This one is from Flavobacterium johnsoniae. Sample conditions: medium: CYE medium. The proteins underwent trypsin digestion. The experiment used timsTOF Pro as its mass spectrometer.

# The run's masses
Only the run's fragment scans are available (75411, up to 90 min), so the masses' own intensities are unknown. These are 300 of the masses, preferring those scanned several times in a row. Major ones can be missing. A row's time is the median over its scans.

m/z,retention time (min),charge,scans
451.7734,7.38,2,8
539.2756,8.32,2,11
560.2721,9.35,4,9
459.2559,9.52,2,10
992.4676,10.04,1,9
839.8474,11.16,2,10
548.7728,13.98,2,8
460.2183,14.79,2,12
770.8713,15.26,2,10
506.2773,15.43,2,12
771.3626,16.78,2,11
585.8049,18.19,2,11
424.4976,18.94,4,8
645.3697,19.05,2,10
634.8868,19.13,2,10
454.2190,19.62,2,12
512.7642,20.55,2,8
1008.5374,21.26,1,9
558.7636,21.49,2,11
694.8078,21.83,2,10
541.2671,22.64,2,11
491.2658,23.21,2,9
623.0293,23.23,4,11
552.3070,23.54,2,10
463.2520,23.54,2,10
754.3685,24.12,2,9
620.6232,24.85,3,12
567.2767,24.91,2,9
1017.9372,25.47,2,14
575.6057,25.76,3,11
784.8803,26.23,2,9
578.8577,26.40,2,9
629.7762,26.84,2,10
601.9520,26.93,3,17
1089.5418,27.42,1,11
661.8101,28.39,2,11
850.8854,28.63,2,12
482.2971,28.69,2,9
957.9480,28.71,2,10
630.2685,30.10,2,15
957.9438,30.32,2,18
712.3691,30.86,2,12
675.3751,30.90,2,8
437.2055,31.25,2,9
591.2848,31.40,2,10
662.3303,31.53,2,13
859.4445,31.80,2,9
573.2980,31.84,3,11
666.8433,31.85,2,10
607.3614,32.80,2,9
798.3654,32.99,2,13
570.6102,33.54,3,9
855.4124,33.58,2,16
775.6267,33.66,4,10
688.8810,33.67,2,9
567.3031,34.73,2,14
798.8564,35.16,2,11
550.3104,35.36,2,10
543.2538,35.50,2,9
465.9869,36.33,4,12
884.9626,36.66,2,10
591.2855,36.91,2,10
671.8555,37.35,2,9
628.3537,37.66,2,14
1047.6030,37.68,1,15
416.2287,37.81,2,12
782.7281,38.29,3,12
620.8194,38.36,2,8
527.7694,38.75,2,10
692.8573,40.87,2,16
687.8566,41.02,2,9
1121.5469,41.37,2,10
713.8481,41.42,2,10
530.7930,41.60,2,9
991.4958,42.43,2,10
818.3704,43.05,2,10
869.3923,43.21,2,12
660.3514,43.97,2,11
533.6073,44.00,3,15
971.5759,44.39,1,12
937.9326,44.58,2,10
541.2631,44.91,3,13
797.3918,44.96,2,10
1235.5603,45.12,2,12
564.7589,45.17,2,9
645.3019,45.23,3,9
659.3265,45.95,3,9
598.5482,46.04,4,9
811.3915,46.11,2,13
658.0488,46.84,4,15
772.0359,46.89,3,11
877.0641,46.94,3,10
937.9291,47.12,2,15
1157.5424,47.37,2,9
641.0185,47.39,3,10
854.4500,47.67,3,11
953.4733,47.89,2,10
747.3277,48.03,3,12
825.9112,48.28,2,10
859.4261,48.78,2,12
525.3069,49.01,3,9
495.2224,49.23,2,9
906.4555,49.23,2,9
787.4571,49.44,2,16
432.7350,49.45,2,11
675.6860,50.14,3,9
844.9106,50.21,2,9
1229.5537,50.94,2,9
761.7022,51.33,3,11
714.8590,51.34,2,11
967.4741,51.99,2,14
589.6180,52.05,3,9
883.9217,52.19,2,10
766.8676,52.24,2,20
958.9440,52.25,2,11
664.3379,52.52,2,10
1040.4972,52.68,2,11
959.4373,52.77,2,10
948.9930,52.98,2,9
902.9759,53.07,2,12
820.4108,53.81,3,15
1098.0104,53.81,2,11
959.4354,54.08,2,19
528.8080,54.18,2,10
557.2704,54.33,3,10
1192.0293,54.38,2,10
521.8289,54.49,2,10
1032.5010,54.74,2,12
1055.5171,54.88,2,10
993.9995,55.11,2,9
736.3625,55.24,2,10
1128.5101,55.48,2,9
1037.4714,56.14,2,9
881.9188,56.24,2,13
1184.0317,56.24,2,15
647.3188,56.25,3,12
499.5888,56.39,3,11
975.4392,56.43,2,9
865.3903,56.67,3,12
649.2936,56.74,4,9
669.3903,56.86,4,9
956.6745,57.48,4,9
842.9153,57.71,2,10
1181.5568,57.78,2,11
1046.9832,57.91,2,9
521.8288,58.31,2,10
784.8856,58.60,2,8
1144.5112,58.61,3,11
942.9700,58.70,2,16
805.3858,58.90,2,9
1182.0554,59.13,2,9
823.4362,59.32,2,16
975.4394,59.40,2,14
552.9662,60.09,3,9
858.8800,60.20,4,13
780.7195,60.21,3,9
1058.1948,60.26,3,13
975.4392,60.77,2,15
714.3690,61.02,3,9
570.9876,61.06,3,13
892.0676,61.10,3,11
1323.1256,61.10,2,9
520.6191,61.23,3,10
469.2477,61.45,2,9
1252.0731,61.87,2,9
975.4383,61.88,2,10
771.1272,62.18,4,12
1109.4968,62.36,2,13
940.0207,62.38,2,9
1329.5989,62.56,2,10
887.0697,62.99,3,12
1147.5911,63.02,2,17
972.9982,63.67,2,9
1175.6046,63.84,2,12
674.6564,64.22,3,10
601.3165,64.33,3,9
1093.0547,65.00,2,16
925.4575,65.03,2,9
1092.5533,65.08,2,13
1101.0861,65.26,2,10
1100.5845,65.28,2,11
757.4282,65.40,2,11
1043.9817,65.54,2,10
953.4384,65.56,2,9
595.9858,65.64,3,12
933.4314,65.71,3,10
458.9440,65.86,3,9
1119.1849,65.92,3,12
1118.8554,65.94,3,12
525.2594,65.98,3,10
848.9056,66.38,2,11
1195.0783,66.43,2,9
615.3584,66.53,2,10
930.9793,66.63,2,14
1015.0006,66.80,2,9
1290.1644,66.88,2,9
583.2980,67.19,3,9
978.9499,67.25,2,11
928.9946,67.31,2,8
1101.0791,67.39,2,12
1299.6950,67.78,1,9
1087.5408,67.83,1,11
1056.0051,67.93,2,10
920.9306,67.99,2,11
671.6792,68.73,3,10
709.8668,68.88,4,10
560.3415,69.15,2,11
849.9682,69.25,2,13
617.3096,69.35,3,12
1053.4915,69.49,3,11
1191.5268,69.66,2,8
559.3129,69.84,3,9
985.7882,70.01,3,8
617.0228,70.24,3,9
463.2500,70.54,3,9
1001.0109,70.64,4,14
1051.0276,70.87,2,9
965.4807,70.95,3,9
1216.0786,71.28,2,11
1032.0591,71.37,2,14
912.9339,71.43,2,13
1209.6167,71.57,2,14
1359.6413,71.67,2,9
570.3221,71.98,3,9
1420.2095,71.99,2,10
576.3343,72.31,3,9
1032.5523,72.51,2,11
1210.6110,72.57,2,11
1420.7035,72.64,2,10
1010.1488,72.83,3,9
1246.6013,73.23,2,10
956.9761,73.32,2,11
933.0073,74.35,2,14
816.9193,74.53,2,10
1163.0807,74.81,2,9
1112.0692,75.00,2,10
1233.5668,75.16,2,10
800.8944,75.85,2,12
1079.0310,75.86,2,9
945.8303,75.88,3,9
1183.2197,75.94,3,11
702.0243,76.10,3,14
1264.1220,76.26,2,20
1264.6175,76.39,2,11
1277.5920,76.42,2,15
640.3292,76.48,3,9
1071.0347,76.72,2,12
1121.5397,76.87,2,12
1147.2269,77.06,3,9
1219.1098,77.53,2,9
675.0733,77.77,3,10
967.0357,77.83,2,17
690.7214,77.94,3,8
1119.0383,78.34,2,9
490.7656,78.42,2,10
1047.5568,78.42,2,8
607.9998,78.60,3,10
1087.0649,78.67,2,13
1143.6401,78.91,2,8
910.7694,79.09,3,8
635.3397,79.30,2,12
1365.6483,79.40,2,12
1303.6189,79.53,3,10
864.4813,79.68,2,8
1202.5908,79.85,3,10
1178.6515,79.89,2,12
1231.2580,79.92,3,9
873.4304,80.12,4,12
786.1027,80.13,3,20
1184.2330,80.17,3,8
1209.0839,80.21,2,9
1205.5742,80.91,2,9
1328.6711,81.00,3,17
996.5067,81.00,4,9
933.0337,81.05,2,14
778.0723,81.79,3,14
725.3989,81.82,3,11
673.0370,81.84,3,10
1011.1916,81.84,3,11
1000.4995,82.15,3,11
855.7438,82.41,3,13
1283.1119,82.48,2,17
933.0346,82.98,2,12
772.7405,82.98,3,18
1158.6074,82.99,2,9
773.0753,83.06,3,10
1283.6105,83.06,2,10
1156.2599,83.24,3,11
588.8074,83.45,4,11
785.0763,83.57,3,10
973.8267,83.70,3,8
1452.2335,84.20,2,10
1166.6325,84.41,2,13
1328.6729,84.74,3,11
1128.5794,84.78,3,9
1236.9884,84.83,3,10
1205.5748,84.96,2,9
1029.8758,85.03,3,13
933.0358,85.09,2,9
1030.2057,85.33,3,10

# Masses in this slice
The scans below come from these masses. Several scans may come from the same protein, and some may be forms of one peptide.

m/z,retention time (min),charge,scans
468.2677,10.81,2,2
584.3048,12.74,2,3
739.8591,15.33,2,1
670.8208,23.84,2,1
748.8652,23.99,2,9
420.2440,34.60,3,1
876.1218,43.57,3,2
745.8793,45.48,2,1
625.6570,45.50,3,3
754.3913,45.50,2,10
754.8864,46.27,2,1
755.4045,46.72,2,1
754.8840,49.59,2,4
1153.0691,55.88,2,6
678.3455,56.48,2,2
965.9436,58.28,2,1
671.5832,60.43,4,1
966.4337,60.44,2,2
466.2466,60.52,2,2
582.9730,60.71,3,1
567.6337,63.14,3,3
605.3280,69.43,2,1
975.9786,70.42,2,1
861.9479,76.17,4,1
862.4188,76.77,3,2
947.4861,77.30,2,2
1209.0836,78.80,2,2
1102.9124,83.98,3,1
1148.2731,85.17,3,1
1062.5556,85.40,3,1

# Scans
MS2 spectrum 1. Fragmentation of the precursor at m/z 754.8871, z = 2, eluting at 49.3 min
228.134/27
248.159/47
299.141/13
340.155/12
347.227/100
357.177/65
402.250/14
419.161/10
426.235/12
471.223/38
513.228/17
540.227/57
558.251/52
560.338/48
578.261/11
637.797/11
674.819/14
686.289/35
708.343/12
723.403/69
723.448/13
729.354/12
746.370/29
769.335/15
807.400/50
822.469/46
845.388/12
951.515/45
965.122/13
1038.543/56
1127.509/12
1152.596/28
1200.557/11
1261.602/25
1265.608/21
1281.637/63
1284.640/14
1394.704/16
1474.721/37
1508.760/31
Possible identities: {"NLENSQ[Deamidated]VYNVVTK": 0.99}
Fragment matches: 228.134: b2, 248.159: y2, 340.155: b3-NH3, 347.227: y3, 357.177: b3, 471.223: b4, 558.251: b5, 560.338: y5, 723.403: y6, 746.370: precursor-NH3++, 769.335: b7-NH3, 822.469: y7, 951.515: y8, 1038.543: y9, 1152.596: y10, 1261.602: b11, 1281.637: y11, 1394.704: y12, 1508.760: precursor

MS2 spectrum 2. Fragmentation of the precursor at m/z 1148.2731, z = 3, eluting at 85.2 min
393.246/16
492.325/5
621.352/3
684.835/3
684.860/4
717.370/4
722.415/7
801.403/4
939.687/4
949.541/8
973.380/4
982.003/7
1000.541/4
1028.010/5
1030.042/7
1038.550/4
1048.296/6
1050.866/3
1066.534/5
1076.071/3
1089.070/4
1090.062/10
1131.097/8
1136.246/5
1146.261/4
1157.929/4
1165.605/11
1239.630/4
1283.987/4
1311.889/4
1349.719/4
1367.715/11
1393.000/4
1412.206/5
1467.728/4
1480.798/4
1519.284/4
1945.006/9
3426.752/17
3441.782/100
Possible identities: {"EKSITVSSANEIVENFTLITTSENLTEVFVK": 0.90}
Fragment matches: 393.246: y3, 492.325: y4, 621.352: y5, 722.415: y6, 801.403: b15++, 949.541: y8, 982.003: b18++, 1030.042: b19-NH3++, 1038.550: b19++, 1089.070: b20++, 1131.097: b21-NH3++, 1165.605: y10, 1349.719: y24++, 1367.715: y12, 1467.728: b27-NH3++, 1480.798: y13, 1945.006: b18-H2O

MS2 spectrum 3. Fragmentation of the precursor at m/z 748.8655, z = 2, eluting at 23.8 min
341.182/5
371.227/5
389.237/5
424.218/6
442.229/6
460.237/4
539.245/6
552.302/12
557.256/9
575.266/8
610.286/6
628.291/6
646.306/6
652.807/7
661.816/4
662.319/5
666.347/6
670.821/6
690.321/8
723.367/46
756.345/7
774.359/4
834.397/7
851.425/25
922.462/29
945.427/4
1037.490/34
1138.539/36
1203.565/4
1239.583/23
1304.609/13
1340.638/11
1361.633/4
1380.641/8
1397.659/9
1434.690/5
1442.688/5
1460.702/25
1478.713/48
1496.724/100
Possible identities: {"VGTTTDAQGNYEIK": 0.99}
Fragment matches: 341.182: b4-H2O, 371.227: y3-H2O, 389.237: y3, 442.229: b5-H2O, 460.237: b5, 552.302: y4, 557.256: b6-H2O, 575.266: b6, 628.291: b7-H2O, 646.306: b7, 661.816: y12-H2O++, 662.319: y12-H2O++ isotope, 666.347: y5, 670.821: y12++, 690.321: y13-H2O++, 723.367: y6, 756.345: b8-H2O, 774.359: b8, 834.397: y7-NH3, 851.425: y7, 922.462: y8, 945.427: b10, 1037.490: y9, 1138.539: y10, 1239.583: y11, 1340.638: y12, 1380.641: y13-NH3, 1397.659: y13, 1496.724: precursor

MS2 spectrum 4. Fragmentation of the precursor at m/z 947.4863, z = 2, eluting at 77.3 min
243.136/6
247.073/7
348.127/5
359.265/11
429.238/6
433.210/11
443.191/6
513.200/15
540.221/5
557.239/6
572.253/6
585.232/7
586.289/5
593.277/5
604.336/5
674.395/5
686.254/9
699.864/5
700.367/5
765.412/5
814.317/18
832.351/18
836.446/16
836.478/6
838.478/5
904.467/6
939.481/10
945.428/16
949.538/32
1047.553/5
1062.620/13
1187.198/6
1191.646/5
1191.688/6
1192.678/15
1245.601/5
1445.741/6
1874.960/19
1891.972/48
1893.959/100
Possible identities: {"MDTINQEIINAYEVIK": 0.90}
Fragment matches: 247.073: b2, 348.127: b3, 359.265: y3, 443.191: b4-H2O, 557.239: b5-H2O, 765.412: y13-NH3++, 832.351: b7, 836.446: y7, 945.428: b8, 949.538: y8, 1062.620: y9, 1191.646: y10, 1893.959: precursor

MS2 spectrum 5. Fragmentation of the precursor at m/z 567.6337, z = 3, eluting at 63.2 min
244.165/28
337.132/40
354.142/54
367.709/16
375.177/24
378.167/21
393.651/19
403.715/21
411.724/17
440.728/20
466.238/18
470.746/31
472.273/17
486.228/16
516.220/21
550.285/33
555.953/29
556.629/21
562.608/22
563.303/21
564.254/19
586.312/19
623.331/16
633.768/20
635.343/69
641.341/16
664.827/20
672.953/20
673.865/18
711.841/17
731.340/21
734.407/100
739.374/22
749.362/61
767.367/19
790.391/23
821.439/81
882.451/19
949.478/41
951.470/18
Possible identities: {"ESHVLSNLSVYDLPK": 0.99}
Fragment matches: 244.165: y2, 354.142: b3, 367.709: y6++, 375.177: b7-H2O++, 378.167: int VYD, 440.728: b8++, 472.273: y4, 635.343: y5, 734.407: y6, 739.374: a7, 749.362: b7-H2O, 767.367: b7, 821.439: y7, 949.478: b9-H2O

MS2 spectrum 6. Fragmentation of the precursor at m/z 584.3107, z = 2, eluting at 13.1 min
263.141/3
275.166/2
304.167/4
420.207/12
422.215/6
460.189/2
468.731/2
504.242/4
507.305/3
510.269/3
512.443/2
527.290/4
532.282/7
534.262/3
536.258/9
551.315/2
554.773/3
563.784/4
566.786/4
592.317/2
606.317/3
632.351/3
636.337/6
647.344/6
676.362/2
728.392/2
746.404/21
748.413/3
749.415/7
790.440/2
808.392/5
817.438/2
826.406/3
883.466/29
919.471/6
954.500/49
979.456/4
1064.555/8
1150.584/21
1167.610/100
Possible identities: {"NVAHNVISADK": 0.99}
Fragment matches: 420.207: y4, 422.215: b4, 527.290: y10++, 536.258: b5, 632.351: y6, 728.392: y7-H2O, 746.404: y7, 748.413: b7, 817.438: b8-H2O, 883.466: y8, 954.500: y9, 1167.610: precursor

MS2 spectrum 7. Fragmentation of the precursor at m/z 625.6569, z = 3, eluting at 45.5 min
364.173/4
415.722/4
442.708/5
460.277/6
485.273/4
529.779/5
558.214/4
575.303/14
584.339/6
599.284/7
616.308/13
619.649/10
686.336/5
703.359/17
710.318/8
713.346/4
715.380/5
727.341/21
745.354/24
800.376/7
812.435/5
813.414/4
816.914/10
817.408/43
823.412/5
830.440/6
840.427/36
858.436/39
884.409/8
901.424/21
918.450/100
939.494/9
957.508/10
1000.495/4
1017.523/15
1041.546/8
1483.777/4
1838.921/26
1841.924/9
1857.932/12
Possible identities: {"ELMKDQLVTNQDEALK": 0.99}
Fragment matches: 364.173: b6-H2O++, 460.277: y4, 485.273: int KDQL, 529.779: b9++, 575.303: y5, 599.284: b5-H2O, 619.649: precursor-H2O+++, 686.336: y6-NH3, 703.359: y6, 727.341: b6-H2O, 745.354: b6, 800.376: y7-NH3, 816.914: y14++, 817.408: y7, 830.440: a7, 840.427: b7-H2O, 858.436: b7, 901.424: y8-NH3, 918.450: y8, 939.494: b8-H2O, 957.508: b8, 1000.495: y9-NH3, 1017.523: y9, 1483.777: y13-H2O

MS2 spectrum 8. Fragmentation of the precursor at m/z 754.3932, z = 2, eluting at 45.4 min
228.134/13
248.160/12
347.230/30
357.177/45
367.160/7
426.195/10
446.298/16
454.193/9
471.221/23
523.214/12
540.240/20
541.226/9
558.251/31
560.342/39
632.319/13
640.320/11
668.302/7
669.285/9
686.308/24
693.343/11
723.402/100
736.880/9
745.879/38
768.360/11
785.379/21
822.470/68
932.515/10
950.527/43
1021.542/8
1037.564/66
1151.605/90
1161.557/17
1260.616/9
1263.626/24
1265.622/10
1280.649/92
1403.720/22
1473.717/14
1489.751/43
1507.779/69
Against scan 1, the neutral mass is about 0.99 Da lighter. Recurring here: that scan's b3, b4, b5, y2, y3, y5, y6 and y7. Moved by the same mass: that scan's b11 to 1260.616, y8 to 950.527, y9 to 1037.564, y10 to 1151.605, y11 to 1280.649.
Possible identities: {"NLENSQVYNVVTK": 0.99}
Fragment matches: 228.134: b2, 248.160: y2, 347.230: y3, 357.177: b3, 446.298: y4, 454.193: b4-NH3, 471.221: b4, 540.240: b5-H2O, 541.226: b5-NH3, 558.251: b5, 560.342: y5, 632.319: y11-NH3++, 668.302: b6-H2O, 669.285: b6-NH3, 686.308: b6, 723.402: y6, 745.879: precursor-NH3++, 768.360: b7-NH3, 785.379: b7, 822.470: y7, 932.515: y8-H2O, 950.527: y8, 1037.564: y9, 1151.605: y10, 1161.557: b10, 1260.616: b11, 1263.626: y11-NH3, 1280.649: y11, 1507.779: precursor

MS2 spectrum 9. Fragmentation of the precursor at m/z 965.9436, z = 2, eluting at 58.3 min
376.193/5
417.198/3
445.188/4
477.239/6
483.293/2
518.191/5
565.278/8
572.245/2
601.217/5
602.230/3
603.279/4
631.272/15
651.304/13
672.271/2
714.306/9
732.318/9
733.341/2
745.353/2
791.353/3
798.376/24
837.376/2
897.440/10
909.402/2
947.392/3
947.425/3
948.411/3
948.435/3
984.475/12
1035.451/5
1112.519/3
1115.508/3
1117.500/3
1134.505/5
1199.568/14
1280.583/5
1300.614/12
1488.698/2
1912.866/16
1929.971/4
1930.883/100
Possible identities: {"ISDEWTSQSVFSSTSNR": 0.99}
Fragment matches: 376.193: y3, 417.198: a4, 445.188: b4, 477.239: y4, 518.191: int SDEW, 603.279: a5, 631.272: b5, 651.304: y6, 714.306: b6-H2O, 732.318: b6, 798.376: y7, 897.440: y8, 909.402: y16++, 947.425: b8, 948.435: b8 isotope, 984.475: y9, 1112.519: y10, 1115.508: b10-H2O, 1199.568: y11, 1280.583: b11, 1300.614: y12, 1930.883: precursor

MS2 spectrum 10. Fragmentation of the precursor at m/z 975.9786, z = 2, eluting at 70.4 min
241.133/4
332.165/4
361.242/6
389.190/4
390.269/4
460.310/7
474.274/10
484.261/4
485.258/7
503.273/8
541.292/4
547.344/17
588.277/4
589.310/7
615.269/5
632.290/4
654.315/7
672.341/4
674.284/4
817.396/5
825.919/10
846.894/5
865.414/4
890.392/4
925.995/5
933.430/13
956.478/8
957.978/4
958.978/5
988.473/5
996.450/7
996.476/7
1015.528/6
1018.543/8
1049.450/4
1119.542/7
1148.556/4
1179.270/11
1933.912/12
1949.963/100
Possible identities: {"GMISLSTNEAADN[Deamidated]VSVTLK": 0.75, "another sequence or form": 0.25}
Fragment matches: 332.165: int MIS, 361.242: y3, 389.190: b4, 460.310: y4, 484.261: b5-H2O, 547.344: y5, 589.310: b6, 672.341: b7-H2O, 933.430: b9, 1018.543: y10

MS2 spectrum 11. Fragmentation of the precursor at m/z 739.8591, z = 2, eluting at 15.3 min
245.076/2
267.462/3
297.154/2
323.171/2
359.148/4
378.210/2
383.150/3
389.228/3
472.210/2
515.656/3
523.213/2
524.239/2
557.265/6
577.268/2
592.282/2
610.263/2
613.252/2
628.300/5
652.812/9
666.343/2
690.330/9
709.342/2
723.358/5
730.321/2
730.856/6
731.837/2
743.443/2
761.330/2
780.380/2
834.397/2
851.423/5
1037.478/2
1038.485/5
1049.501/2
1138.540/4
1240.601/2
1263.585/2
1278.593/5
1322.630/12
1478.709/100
Possible identities: {"VGT[Dehydrated]TTDAQGNYEIK": 0.45, "VGTT[Dehydrated]TDAQGNYEIK": 0.45}
Fragment matches for the first candidate: 323.171: b4-H2O, 557.265: b6, 628.300: b7, 652.812: y12-H2O++, 666.343: y5, 690.330: y13++, 723.358: y6, 730.856: precursor-H2O++, 834.397: y7-NH3, 851.423: y7, 1037.478: y9, 1138.540: y10, 1322.630: y12, 1478.709: precursor

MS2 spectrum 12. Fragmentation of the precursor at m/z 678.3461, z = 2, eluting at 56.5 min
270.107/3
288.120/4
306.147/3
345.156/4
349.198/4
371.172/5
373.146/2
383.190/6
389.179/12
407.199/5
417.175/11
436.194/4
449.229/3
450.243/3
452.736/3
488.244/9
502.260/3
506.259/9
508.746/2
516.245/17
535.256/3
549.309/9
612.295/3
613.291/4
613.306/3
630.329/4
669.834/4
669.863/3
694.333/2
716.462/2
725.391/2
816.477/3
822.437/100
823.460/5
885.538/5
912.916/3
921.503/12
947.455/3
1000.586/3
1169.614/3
Possible identities: {"EGTFVPLYGASSK": 0.99}
Fragment matches: 270.107: b3-H2O, 288.120: b3, 417.175: b4-H2O, 449.229: y5, 452.736: y9-NH3++, 516.245: b5-H2O, 612.295: y6, 613.291: b6-H2O, 669.834: precursor-NH3++, 725.391: y7, 822.437: y8, 921.503: y9, 1169.614: y11

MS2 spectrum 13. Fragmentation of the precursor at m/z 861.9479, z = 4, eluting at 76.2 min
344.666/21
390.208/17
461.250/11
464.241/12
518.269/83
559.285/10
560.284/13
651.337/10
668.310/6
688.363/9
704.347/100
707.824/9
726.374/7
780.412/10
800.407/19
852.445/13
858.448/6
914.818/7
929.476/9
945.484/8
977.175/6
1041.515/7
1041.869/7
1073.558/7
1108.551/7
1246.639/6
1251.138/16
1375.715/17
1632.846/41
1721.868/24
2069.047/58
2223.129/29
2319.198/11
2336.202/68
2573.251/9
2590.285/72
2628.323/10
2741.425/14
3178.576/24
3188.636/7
Possible identities: {"ELMKDQLVTNQDEALKNVPGLYQLWGATNR": 0.90}
Fragment matches: 390.208: y3, 461.250: y4, 464.241: y8-H2O++, 518.269: y5, 559.285: int PGLYQ, 688.363: y12++, 704.347: y6, 800.407: y7-NH3, 858.448: b7, 945.484: y8, 1041.515: b9-NH3, 1108.551: y9, 1375.715: y12, 2319.198: b21-H2O, 2628.323: b23, 2741.425: b24

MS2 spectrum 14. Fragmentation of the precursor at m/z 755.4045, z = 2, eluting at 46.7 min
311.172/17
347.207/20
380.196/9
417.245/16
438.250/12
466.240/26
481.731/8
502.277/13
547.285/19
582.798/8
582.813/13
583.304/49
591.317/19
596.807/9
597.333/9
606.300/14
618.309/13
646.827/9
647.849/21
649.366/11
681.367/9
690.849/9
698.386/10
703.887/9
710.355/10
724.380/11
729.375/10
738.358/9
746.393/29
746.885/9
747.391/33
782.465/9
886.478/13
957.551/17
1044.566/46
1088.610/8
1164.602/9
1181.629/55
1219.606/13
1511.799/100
Possible identities: {"NTLHSANELLAAAGK": 0.99}
Fragment matches: 311.172: b3-H2O, 417.245: y5, 466.240: b4, 481.731: b9-H2O++, 547.285: b10++, 582.798: b11++, 591.317: y12++, 606.300: b6-H2O, 698.386: y14++, 710.355: a7, 738.358: b7, 746.393: precursor-H2O++, 746.885: precursor-NH3++, 1044.566: y11, 1164.602: b11, 1181.629: y12

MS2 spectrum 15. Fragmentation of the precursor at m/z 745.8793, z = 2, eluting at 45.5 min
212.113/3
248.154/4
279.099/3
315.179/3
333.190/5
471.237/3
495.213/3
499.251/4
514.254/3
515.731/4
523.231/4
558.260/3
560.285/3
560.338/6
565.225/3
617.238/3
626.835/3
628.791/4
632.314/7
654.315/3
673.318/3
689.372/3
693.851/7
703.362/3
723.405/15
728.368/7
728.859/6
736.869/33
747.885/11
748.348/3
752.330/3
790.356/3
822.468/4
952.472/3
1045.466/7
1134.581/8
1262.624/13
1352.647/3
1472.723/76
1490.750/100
Compared with scan 8, the neutral mass is about 17.03 Da lighter. Recurring here: that scan's b5, y5, y6 and y7. Moved by the same mass: that scan's y10 to 1134.581.
Possible identities: {"NLENSQ[Ammonia-loss]VYNVVTK": 0.50, "NLEN[Ammonia-loss]SQVYNVVTK": 0.20, "another sequence or form": 0.30}
Fragment matches for the first candidate: 558.260: b5, 560.338: y5, 632.314: y11++, 723.405: y6, 736.869: precursor-H2O++, 822.468: y7, 1045.466: b9, 1134.581: y10, 1490.750: precursor

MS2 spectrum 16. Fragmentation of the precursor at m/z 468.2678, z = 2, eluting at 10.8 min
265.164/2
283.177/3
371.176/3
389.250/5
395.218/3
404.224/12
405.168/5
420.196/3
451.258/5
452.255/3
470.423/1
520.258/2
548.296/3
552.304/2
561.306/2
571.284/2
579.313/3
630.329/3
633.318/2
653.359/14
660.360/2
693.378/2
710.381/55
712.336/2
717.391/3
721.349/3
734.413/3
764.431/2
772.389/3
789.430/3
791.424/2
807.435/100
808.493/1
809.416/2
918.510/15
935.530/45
Possible identities: {"KPGTYTIR": 0.99}
Fragment matches: 265.164: b3-H2O, 283.177: b3, 389.250: y3, 395.218: y7-H2O++, 404.224: y7++, 630.329: b6-H2O, 633.318: int PGTYTI, 653.359: y5, 710.381: y6, 789.430: y7-H2O, 807.435: y7, 935.530: precursor

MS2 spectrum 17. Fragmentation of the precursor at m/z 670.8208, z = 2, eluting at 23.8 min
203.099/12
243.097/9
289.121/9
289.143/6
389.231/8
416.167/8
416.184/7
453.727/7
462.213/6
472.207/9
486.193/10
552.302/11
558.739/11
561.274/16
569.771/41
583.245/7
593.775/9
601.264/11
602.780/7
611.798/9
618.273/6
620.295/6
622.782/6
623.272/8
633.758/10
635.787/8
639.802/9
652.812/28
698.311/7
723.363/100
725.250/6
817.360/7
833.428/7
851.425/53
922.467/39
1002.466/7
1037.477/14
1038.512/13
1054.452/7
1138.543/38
Compared with scan 3, the neutral mass is about 156.09 Da lighter. Shared peaks include that scan's y4, y6, y7, y8, y9 and y10. Shifted by that mass: that scan's b8 to 618.273 (b6 here).
Possible identities: {"TTTDAQGNYEIK": 0.99}
Fragment matches: 203.099: b2, 472.207: b5-H2O, 552.302: y4, 569.771: y10++, 618.273: b6, 620.295: y11++, 723.363: y6, 833.428: y7-H2O, 851.425: y7, 922.467: y8, 1037.477: y9, 1138.543: y10

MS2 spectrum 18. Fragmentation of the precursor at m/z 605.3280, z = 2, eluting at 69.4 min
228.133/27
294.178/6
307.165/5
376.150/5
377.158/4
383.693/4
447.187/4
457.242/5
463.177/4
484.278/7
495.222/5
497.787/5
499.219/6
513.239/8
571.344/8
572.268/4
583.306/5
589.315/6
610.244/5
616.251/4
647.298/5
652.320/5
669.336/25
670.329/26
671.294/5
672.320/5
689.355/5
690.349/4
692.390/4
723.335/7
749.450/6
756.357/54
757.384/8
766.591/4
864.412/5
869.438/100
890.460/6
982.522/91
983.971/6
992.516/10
Possible identities: {"NIILSPDYFK": 0.99}
Fragment matches: 228.133: b2, 294.178: y2, 376.150: int PDY, 457.242: y3, 572.268: y4, 756.357: y6, 869.438: y7, 982.522: y8

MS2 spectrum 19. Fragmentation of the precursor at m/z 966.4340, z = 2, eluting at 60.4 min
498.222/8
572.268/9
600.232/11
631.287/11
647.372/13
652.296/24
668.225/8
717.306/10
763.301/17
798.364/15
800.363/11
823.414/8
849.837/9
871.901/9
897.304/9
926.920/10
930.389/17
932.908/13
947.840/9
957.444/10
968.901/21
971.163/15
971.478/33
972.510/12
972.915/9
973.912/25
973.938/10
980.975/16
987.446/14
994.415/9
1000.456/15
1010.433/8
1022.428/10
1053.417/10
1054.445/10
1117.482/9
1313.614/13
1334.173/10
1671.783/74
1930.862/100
Possible identities: {"ISDEWTSQ[Deamidated]SVFSSTSNR": 0.40, "ISDEWTSQSVFSSTSN[Deamidated]R": 0.10, "another sequence or form": 0.50}
Fragment matches for the first candidate: 798.364: y7, 800.363: y14-NH3++, 930.389: b8-H2O, 957.444: precursor-H2O++, 1117.482: b10-NH3

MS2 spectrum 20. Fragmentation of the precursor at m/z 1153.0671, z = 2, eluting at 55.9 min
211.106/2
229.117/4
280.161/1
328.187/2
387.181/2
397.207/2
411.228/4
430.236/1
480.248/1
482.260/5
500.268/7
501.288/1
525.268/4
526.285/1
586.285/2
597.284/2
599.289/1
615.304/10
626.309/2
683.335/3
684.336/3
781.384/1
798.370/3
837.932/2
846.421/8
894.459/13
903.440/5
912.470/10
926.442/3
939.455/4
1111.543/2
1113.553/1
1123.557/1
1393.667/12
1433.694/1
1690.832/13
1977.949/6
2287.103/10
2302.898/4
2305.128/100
Possible identities: {"DIVTADPSLPNASVQNGTQYSK": 0.99}
Fragment matches: 211.106: b2-H2O, 229.117: b2, 328.187: b3, 397.207: y3, 411.228: b4-H2O, 482.260: b5-H2O, 500.268: b5, 525.268: y4, 597.284: b6-H2O, 615.304: b6, 626.309: y5, 683.335: y6, 781.384: b8-H2O, 894.459: b9-H2O, 903.440: y17++, 912.470: b9, 1111.543: y10, 1123.557: b11, 1393.667: y13, 1690.832: y16, 1977.949: y19, 2305.128: precursor

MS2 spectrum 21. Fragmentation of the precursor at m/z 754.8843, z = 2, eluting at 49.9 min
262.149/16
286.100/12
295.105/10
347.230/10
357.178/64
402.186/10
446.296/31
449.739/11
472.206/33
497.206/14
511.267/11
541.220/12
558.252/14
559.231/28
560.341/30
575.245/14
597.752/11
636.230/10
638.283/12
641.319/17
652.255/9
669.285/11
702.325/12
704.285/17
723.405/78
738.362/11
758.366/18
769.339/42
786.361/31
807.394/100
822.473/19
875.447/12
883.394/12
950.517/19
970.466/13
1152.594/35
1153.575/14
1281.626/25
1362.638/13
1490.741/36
The same precursor as scan 1. A modification may sit on another residue here, which would move the fragments between the two sites. The peaks in common include that scan's b3, y3, y5, y6, y7, y10 and y11.
Possible identities: {"NLEN[Deamidated]SQVYNVVTK": 0.95}
Fragment matches: 347.230: y3, 357.178: b3, 446.296: y4, 472.206: b4, 541.220: b5-H2O, 559.231: b5, 560.341: y5, 641.319: y11++, 669.285: b6-H2O, 723.405: y6, 758.366: a7, 769.339: b7-NH3, 786.361: b7, 822.473: y7, 950.517: y8, 1152.594: y10, 1281.626: y11, 1362.638: b12

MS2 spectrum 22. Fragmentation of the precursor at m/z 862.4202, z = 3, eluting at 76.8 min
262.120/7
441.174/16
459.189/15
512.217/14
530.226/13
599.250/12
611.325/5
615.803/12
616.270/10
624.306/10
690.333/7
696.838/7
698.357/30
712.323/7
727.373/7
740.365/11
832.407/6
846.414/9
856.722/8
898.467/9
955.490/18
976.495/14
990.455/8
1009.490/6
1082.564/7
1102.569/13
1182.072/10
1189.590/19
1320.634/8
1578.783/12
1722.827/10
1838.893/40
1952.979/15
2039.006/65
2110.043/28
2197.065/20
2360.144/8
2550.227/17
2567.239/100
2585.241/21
Possible identities: {"QPYSASLFNVSAMSFGSLSEHAVR": 0.99}
Fragment matches: 262.120: int FN, 459.189: b4-NH3, 530.226: b5-NH3, 611.325: y5, 616.270: b6-H2O, 698.357: y6, 846.414: y16++, 898.467: y8, 955.490: y9, 976.495: y18++, 990.455: b9-H2O, 1102.569: y10, 1189.590: y11, 1320.634: y12, 1838.893: y17, 2039.006: y19, 2110.043: y20, 2197.065: y21, 2360.144: y22, 2585.241: precursor

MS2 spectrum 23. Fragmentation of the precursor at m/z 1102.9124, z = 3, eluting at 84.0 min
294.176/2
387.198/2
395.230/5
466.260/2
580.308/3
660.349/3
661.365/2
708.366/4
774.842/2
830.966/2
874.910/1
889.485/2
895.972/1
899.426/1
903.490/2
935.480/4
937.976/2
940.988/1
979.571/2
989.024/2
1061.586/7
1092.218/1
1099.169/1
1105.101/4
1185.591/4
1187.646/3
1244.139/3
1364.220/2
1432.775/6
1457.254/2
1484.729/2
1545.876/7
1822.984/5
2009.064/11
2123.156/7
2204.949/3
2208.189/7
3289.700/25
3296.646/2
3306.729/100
Possible identities: {"LNGLRPVTAGPENLINYWISYNLQNATFK": 0.99}
Fragment matches: 294.176: y2, 395.230: y3, 466.260: y4, 580.308: y5, 660.349: b13++, 708.366: y6, 903.490: b17-NH3++, 935.480: y8, 937.976: y15++, 979.571: b10, 1061.586: b19++, 1105.101: b20++, 1185.591: y10, 1187.646: b12-H2O, 1364.220: b24++, 1432.775: b14, 1545.876: b15, 1822.984: b17, 2009.064: b18, 3306.729: precursor

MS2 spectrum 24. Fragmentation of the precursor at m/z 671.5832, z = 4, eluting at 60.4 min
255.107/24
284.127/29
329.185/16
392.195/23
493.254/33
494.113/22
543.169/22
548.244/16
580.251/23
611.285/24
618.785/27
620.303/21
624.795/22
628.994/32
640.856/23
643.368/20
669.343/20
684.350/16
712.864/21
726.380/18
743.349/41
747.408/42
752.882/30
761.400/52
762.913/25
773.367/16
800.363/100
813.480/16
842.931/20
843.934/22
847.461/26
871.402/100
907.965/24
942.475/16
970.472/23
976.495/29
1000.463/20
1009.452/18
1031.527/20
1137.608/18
Possible identities: {"VTKKPYETFGGEIAYQAGSYGFNR": 0.90}
Fragment matches: 493.254: y4, 669.343: b12++, 743.349: y6, 752.882: b14-NH3++, 761.400: b14++, 800.363: y7, 842.931: b15++, 871.402: y8, 942.475: b17++

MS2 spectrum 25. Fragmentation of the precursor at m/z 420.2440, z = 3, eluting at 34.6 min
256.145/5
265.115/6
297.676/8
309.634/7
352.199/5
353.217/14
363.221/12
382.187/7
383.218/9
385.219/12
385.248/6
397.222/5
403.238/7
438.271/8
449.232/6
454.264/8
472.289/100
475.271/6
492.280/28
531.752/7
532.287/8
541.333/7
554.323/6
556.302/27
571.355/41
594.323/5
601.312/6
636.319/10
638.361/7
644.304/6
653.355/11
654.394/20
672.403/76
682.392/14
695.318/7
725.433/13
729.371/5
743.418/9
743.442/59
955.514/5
Possible identities: no confident match

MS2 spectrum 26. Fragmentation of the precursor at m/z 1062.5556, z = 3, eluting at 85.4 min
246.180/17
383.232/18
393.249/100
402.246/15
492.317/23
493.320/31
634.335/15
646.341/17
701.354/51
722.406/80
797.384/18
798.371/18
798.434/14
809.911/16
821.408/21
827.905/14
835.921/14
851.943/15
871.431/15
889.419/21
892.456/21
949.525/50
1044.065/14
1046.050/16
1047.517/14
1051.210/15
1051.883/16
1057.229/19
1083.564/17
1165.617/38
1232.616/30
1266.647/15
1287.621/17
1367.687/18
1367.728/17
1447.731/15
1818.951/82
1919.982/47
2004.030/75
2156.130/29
Relative to scan 2, this peptide measures about 257.15 Da lighter. The peaks in common include scan 2's y3, y4, y6, y8, y10 and y12.
Possible identities: {"SITVSSANEIVENFTLITTSENLTEVFVK": 0.90}
Fragment matches: 246.180: y2, 383.232: b4-H2O, 393.249: y3, 492.317: y4, 646.341: b7, 722.406: y6, 871.431: b9-H2O, 889.419: b9, 949.525: y8, 1083.564: b11-H2O, 1165.617: y10, 1266.647: y11, 1367.687: y12, 1818.951: b17, 1919.982: b18, 2004.030: b19-NH3

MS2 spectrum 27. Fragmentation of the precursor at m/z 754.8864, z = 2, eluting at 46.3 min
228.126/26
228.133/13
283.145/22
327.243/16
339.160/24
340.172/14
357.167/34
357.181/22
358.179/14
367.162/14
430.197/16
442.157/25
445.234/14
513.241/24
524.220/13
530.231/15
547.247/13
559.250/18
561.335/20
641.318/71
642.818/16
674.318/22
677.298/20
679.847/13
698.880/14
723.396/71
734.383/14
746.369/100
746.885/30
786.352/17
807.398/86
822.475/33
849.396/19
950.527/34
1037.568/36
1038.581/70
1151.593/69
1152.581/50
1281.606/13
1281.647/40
Same precursor as scan 1, but 3 min earlier. A modification may sit on another residue here, which would move the fragments between the two sites. Shared peaks include scan 1's b2, b3, y6, y7, y10 and y11.
Possible identities: {"NLEN[Deamidated]SQVYNVVTK": 0.99}
Fragment matches: 228.133: b2, 339.160: b3-H2O, 357.181: b3, 641.318: y11++, 723.396: y6, 746.369: precursor-NH3++, 786.352: b7, 822.475: y7, 950.527: y8, 1037.568: y9, 1152.581: y10, 1281.647: y11

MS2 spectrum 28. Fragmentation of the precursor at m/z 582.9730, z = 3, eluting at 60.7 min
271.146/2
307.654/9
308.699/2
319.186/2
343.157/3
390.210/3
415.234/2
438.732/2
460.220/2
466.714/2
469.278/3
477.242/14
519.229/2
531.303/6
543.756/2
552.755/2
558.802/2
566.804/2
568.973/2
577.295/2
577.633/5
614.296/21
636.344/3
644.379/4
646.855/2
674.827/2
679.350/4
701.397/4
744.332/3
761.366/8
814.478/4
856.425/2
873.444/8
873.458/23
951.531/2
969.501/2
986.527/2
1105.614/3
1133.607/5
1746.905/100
Possible identities: {"NRFLIGGDLFHSTNR": 0.99}
Fragment matches: 271.146: b2, 307.654: y5++, 390.210: y3, 460.220: y4-NH3, 477.242: y4, 531.303: b4, 543.756: y10-NH3++, 558.802: b10-NH3++, 577.295: precursor-NH3+++, 614.296: y5, 644.379: b5, 679.350: b12++, 701.397: b6, 744.332: y6-NH3, 761.366: y6, 856.425: b8-NH3, 873.458: b8, 969.501: b9-NH3, 986.527: b9, 1105.614: a10, 1133.607: b10, 1746.905: precursor

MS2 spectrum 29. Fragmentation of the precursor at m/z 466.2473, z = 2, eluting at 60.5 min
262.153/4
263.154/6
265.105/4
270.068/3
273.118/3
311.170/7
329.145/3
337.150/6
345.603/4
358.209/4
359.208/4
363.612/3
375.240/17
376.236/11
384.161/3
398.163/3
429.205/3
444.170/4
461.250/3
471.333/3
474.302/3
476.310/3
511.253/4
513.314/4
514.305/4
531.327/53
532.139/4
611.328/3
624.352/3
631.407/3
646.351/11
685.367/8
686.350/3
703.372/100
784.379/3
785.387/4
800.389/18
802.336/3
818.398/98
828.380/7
Possible identities: no reliable match

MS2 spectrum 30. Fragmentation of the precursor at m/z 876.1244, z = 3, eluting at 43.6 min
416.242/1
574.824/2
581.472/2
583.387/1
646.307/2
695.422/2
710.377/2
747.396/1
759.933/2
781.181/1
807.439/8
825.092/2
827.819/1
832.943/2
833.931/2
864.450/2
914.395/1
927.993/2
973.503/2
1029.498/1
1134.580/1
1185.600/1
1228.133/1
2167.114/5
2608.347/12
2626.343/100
Possible identities: {"VGTTTDAQGNYEIKNVKPGTYTIR": 0.90}
Fragment matches: 574.824: y10++, 646.307: b7, 695.422: y12++, 710.377: y6, 759.933: y13++, 807.439: y7, 832.943: y14-NH3++, 1029.498: b20-NH3++, 1134.580: y20++, 2167.114: y19, 2626.343: precursor

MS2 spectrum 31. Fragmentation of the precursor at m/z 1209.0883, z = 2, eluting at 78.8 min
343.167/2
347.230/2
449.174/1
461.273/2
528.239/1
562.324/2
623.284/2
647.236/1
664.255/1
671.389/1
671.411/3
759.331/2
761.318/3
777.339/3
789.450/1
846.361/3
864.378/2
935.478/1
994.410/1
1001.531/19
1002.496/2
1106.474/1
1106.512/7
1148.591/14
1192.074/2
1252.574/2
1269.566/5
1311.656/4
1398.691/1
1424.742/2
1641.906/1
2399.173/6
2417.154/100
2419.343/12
Possible identities: {"GDEFTNLSELYFPDNLTNVTK": 0.90}
Fragment matches: 347.230: y3, 449.174: b4, 461.273: y4, 562.324: y5, 647.236: b6-NH3, 664.255: b6, 759.331: b7-H2O, 777.339: b7, 789.450: y7, 846.361: b8-H2O, 864.378: b8, 1001.531: y9, 1106.512: b10, 1148.591: y10, 1269.566: b11, 1311.656: y11, 1424.742: y12, 2417.154: precursor

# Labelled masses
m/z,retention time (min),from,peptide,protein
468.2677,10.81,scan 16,KPGTYTIR,TonB-dependent siderophore receptor (A5FC34)
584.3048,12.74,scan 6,NVAHNVISADK,L-threonylcarbamoyladenylate synthase (A0A1M5P792)
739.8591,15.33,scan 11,VGT[Dehydrated]TTDAQGNYEIK (site uncertain),TonB-dependent siderophore receptor (A5FC34)
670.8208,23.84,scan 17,TTTDAQGNYEIK,TonB-dependent siderophore receptor (A5FC34)
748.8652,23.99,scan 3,VGTTTDAQGNYEIK,TonB-dependent siderophore receptor (A5FC34)
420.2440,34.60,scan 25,not assigned,-
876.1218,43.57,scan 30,VGTTTDAQGNYEIKNVKPGTYTIR,TonB-dependent siderophore receptor (A5FC34)
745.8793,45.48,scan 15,NLENSQ[Ammonia-loss]VYNVVTK (uncertain),"TonB-dependent siderophore receptor (A5FC34), if the peptide is right"
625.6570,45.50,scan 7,ELMKDQLVTNQDEALK,TonB-dependent siderophore receptor (A5FC34)
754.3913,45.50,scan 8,NLENSQVYNVVTK,TonB-dependent siderophore receptor (A5FC34)
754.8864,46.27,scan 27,NLEN[Deamidated]SQVYNVVTK,TonB-dependent siderophore receptor (A5FC34)
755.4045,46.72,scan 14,NTLHSANELLAAAGK,Glutamate synthase domain-containing protein 2 (A0A1M5NX10)
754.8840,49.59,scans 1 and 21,NLENSQ[Deamidated]VYNVVTK,TonB-dependent siderophore receptor (A5FC34)
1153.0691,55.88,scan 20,DIVTADPSLPNASVQNGTQYSK,TonB-dependent siderophore receptor (A5FC34)
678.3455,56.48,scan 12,EGTFVPLYGASSK,"Formylglycine-generating enzyme, required for sulfatase activity, contains SUMF1/FGE domain (A0A1M5NXV8)"
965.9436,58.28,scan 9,ISDEWTSQSVFSSTSNR,TonB-dependent siderophore receptor (A5FC34)
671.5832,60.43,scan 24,VTKKPYETFGGEIAYQAGSYGFNR,TonB-dependent siderophore receptor (A5FC34)
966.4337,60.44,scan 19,ISDEWTSQ[Deamidated]SVFSSTSNR (only a guess),"TonB-dependent siderophore receptor (A5FC34), if the peptide is right"
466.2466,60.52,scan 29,not assigned,-
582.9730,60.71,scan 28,NRFLIGGDLFHSTNR,TonB-dependent siderophore receptor (A5FC34)
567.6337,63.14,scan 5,ESHVLSNLSVYDLPK,Aldo/keto reductase (A5FGY2)
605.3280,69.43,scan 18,NIILSPDYFK,pepT
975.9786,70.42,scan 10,GMISLSTNEAADN[Deamidated]VSVTLK (uncertain),"TonB-dependent siderophore receptor (A5FC34), if the peptide is right"
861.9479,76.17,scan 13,ELMKDQLVTNQDEALKNVPGLYQLWGATNR,TonB-dependent siderophore receptor (A5FC34)
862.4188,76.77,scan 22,QPYSASLFNVSAMSFGSLSEHAVR,Glutamate synthase domain-containing protein 2 (A0A1M5NX10)
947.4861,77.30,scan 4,MDTINQEIINAYEVIK,L-threonylcarbamoyladenylate synthase (A0A1M5P792)
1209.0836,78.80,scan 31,GDEFTNLSELYFPDNLTNVTK,Glutamate synthase domain-containing protein 2 (A0A1M5NX10)
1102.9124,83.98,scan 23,LNGLRPVTAGPENLINYWISYNLQNATFK,TonB-dependent siderophore receptor (A5FC34)
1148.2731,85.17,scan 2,EKSITVSSANEIVENFTLITTSENLTEVFVK,TonB-dependent siderophore receptor (A5FC34)
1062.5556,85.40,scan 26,SITVSSANEIVENFTLITTSENLTEVFVK,TonB-dependent siderophore receptor (A5FC34)

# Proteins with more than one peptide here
- Scans 1, 2, 3, 7, 8, 9, 11, 13, 16, 17, 20, 21, 23, 24, 26, 27, 28 and 30: 14 peptides of TonB-dependent siderophore receptor (Fjoh_4221, A5FC34). These scans cover residues 53-76, 86-116, 137-179, 243-266, 386-402, 450-464, 639-660 and 687-715 of its 795 residues. Scans 10, 15 and 19 may belong here too.
- Scans 4 and 6: 2 peptides of L-threonylcarbamoyladenylate synthase (SAMN05444388_105257, A0A1M5P792). These scans cover residues 1-16 and 97-107 of its 189 residues.
- Scans 14, 22 and 31: 3 peptides of Glutamate synthase domain-containing protein 2 (SAMN05444388_105155, A0A1M5NX10). These scans cover residues 146-169, 454-468 and 482-502 of its 504 residues.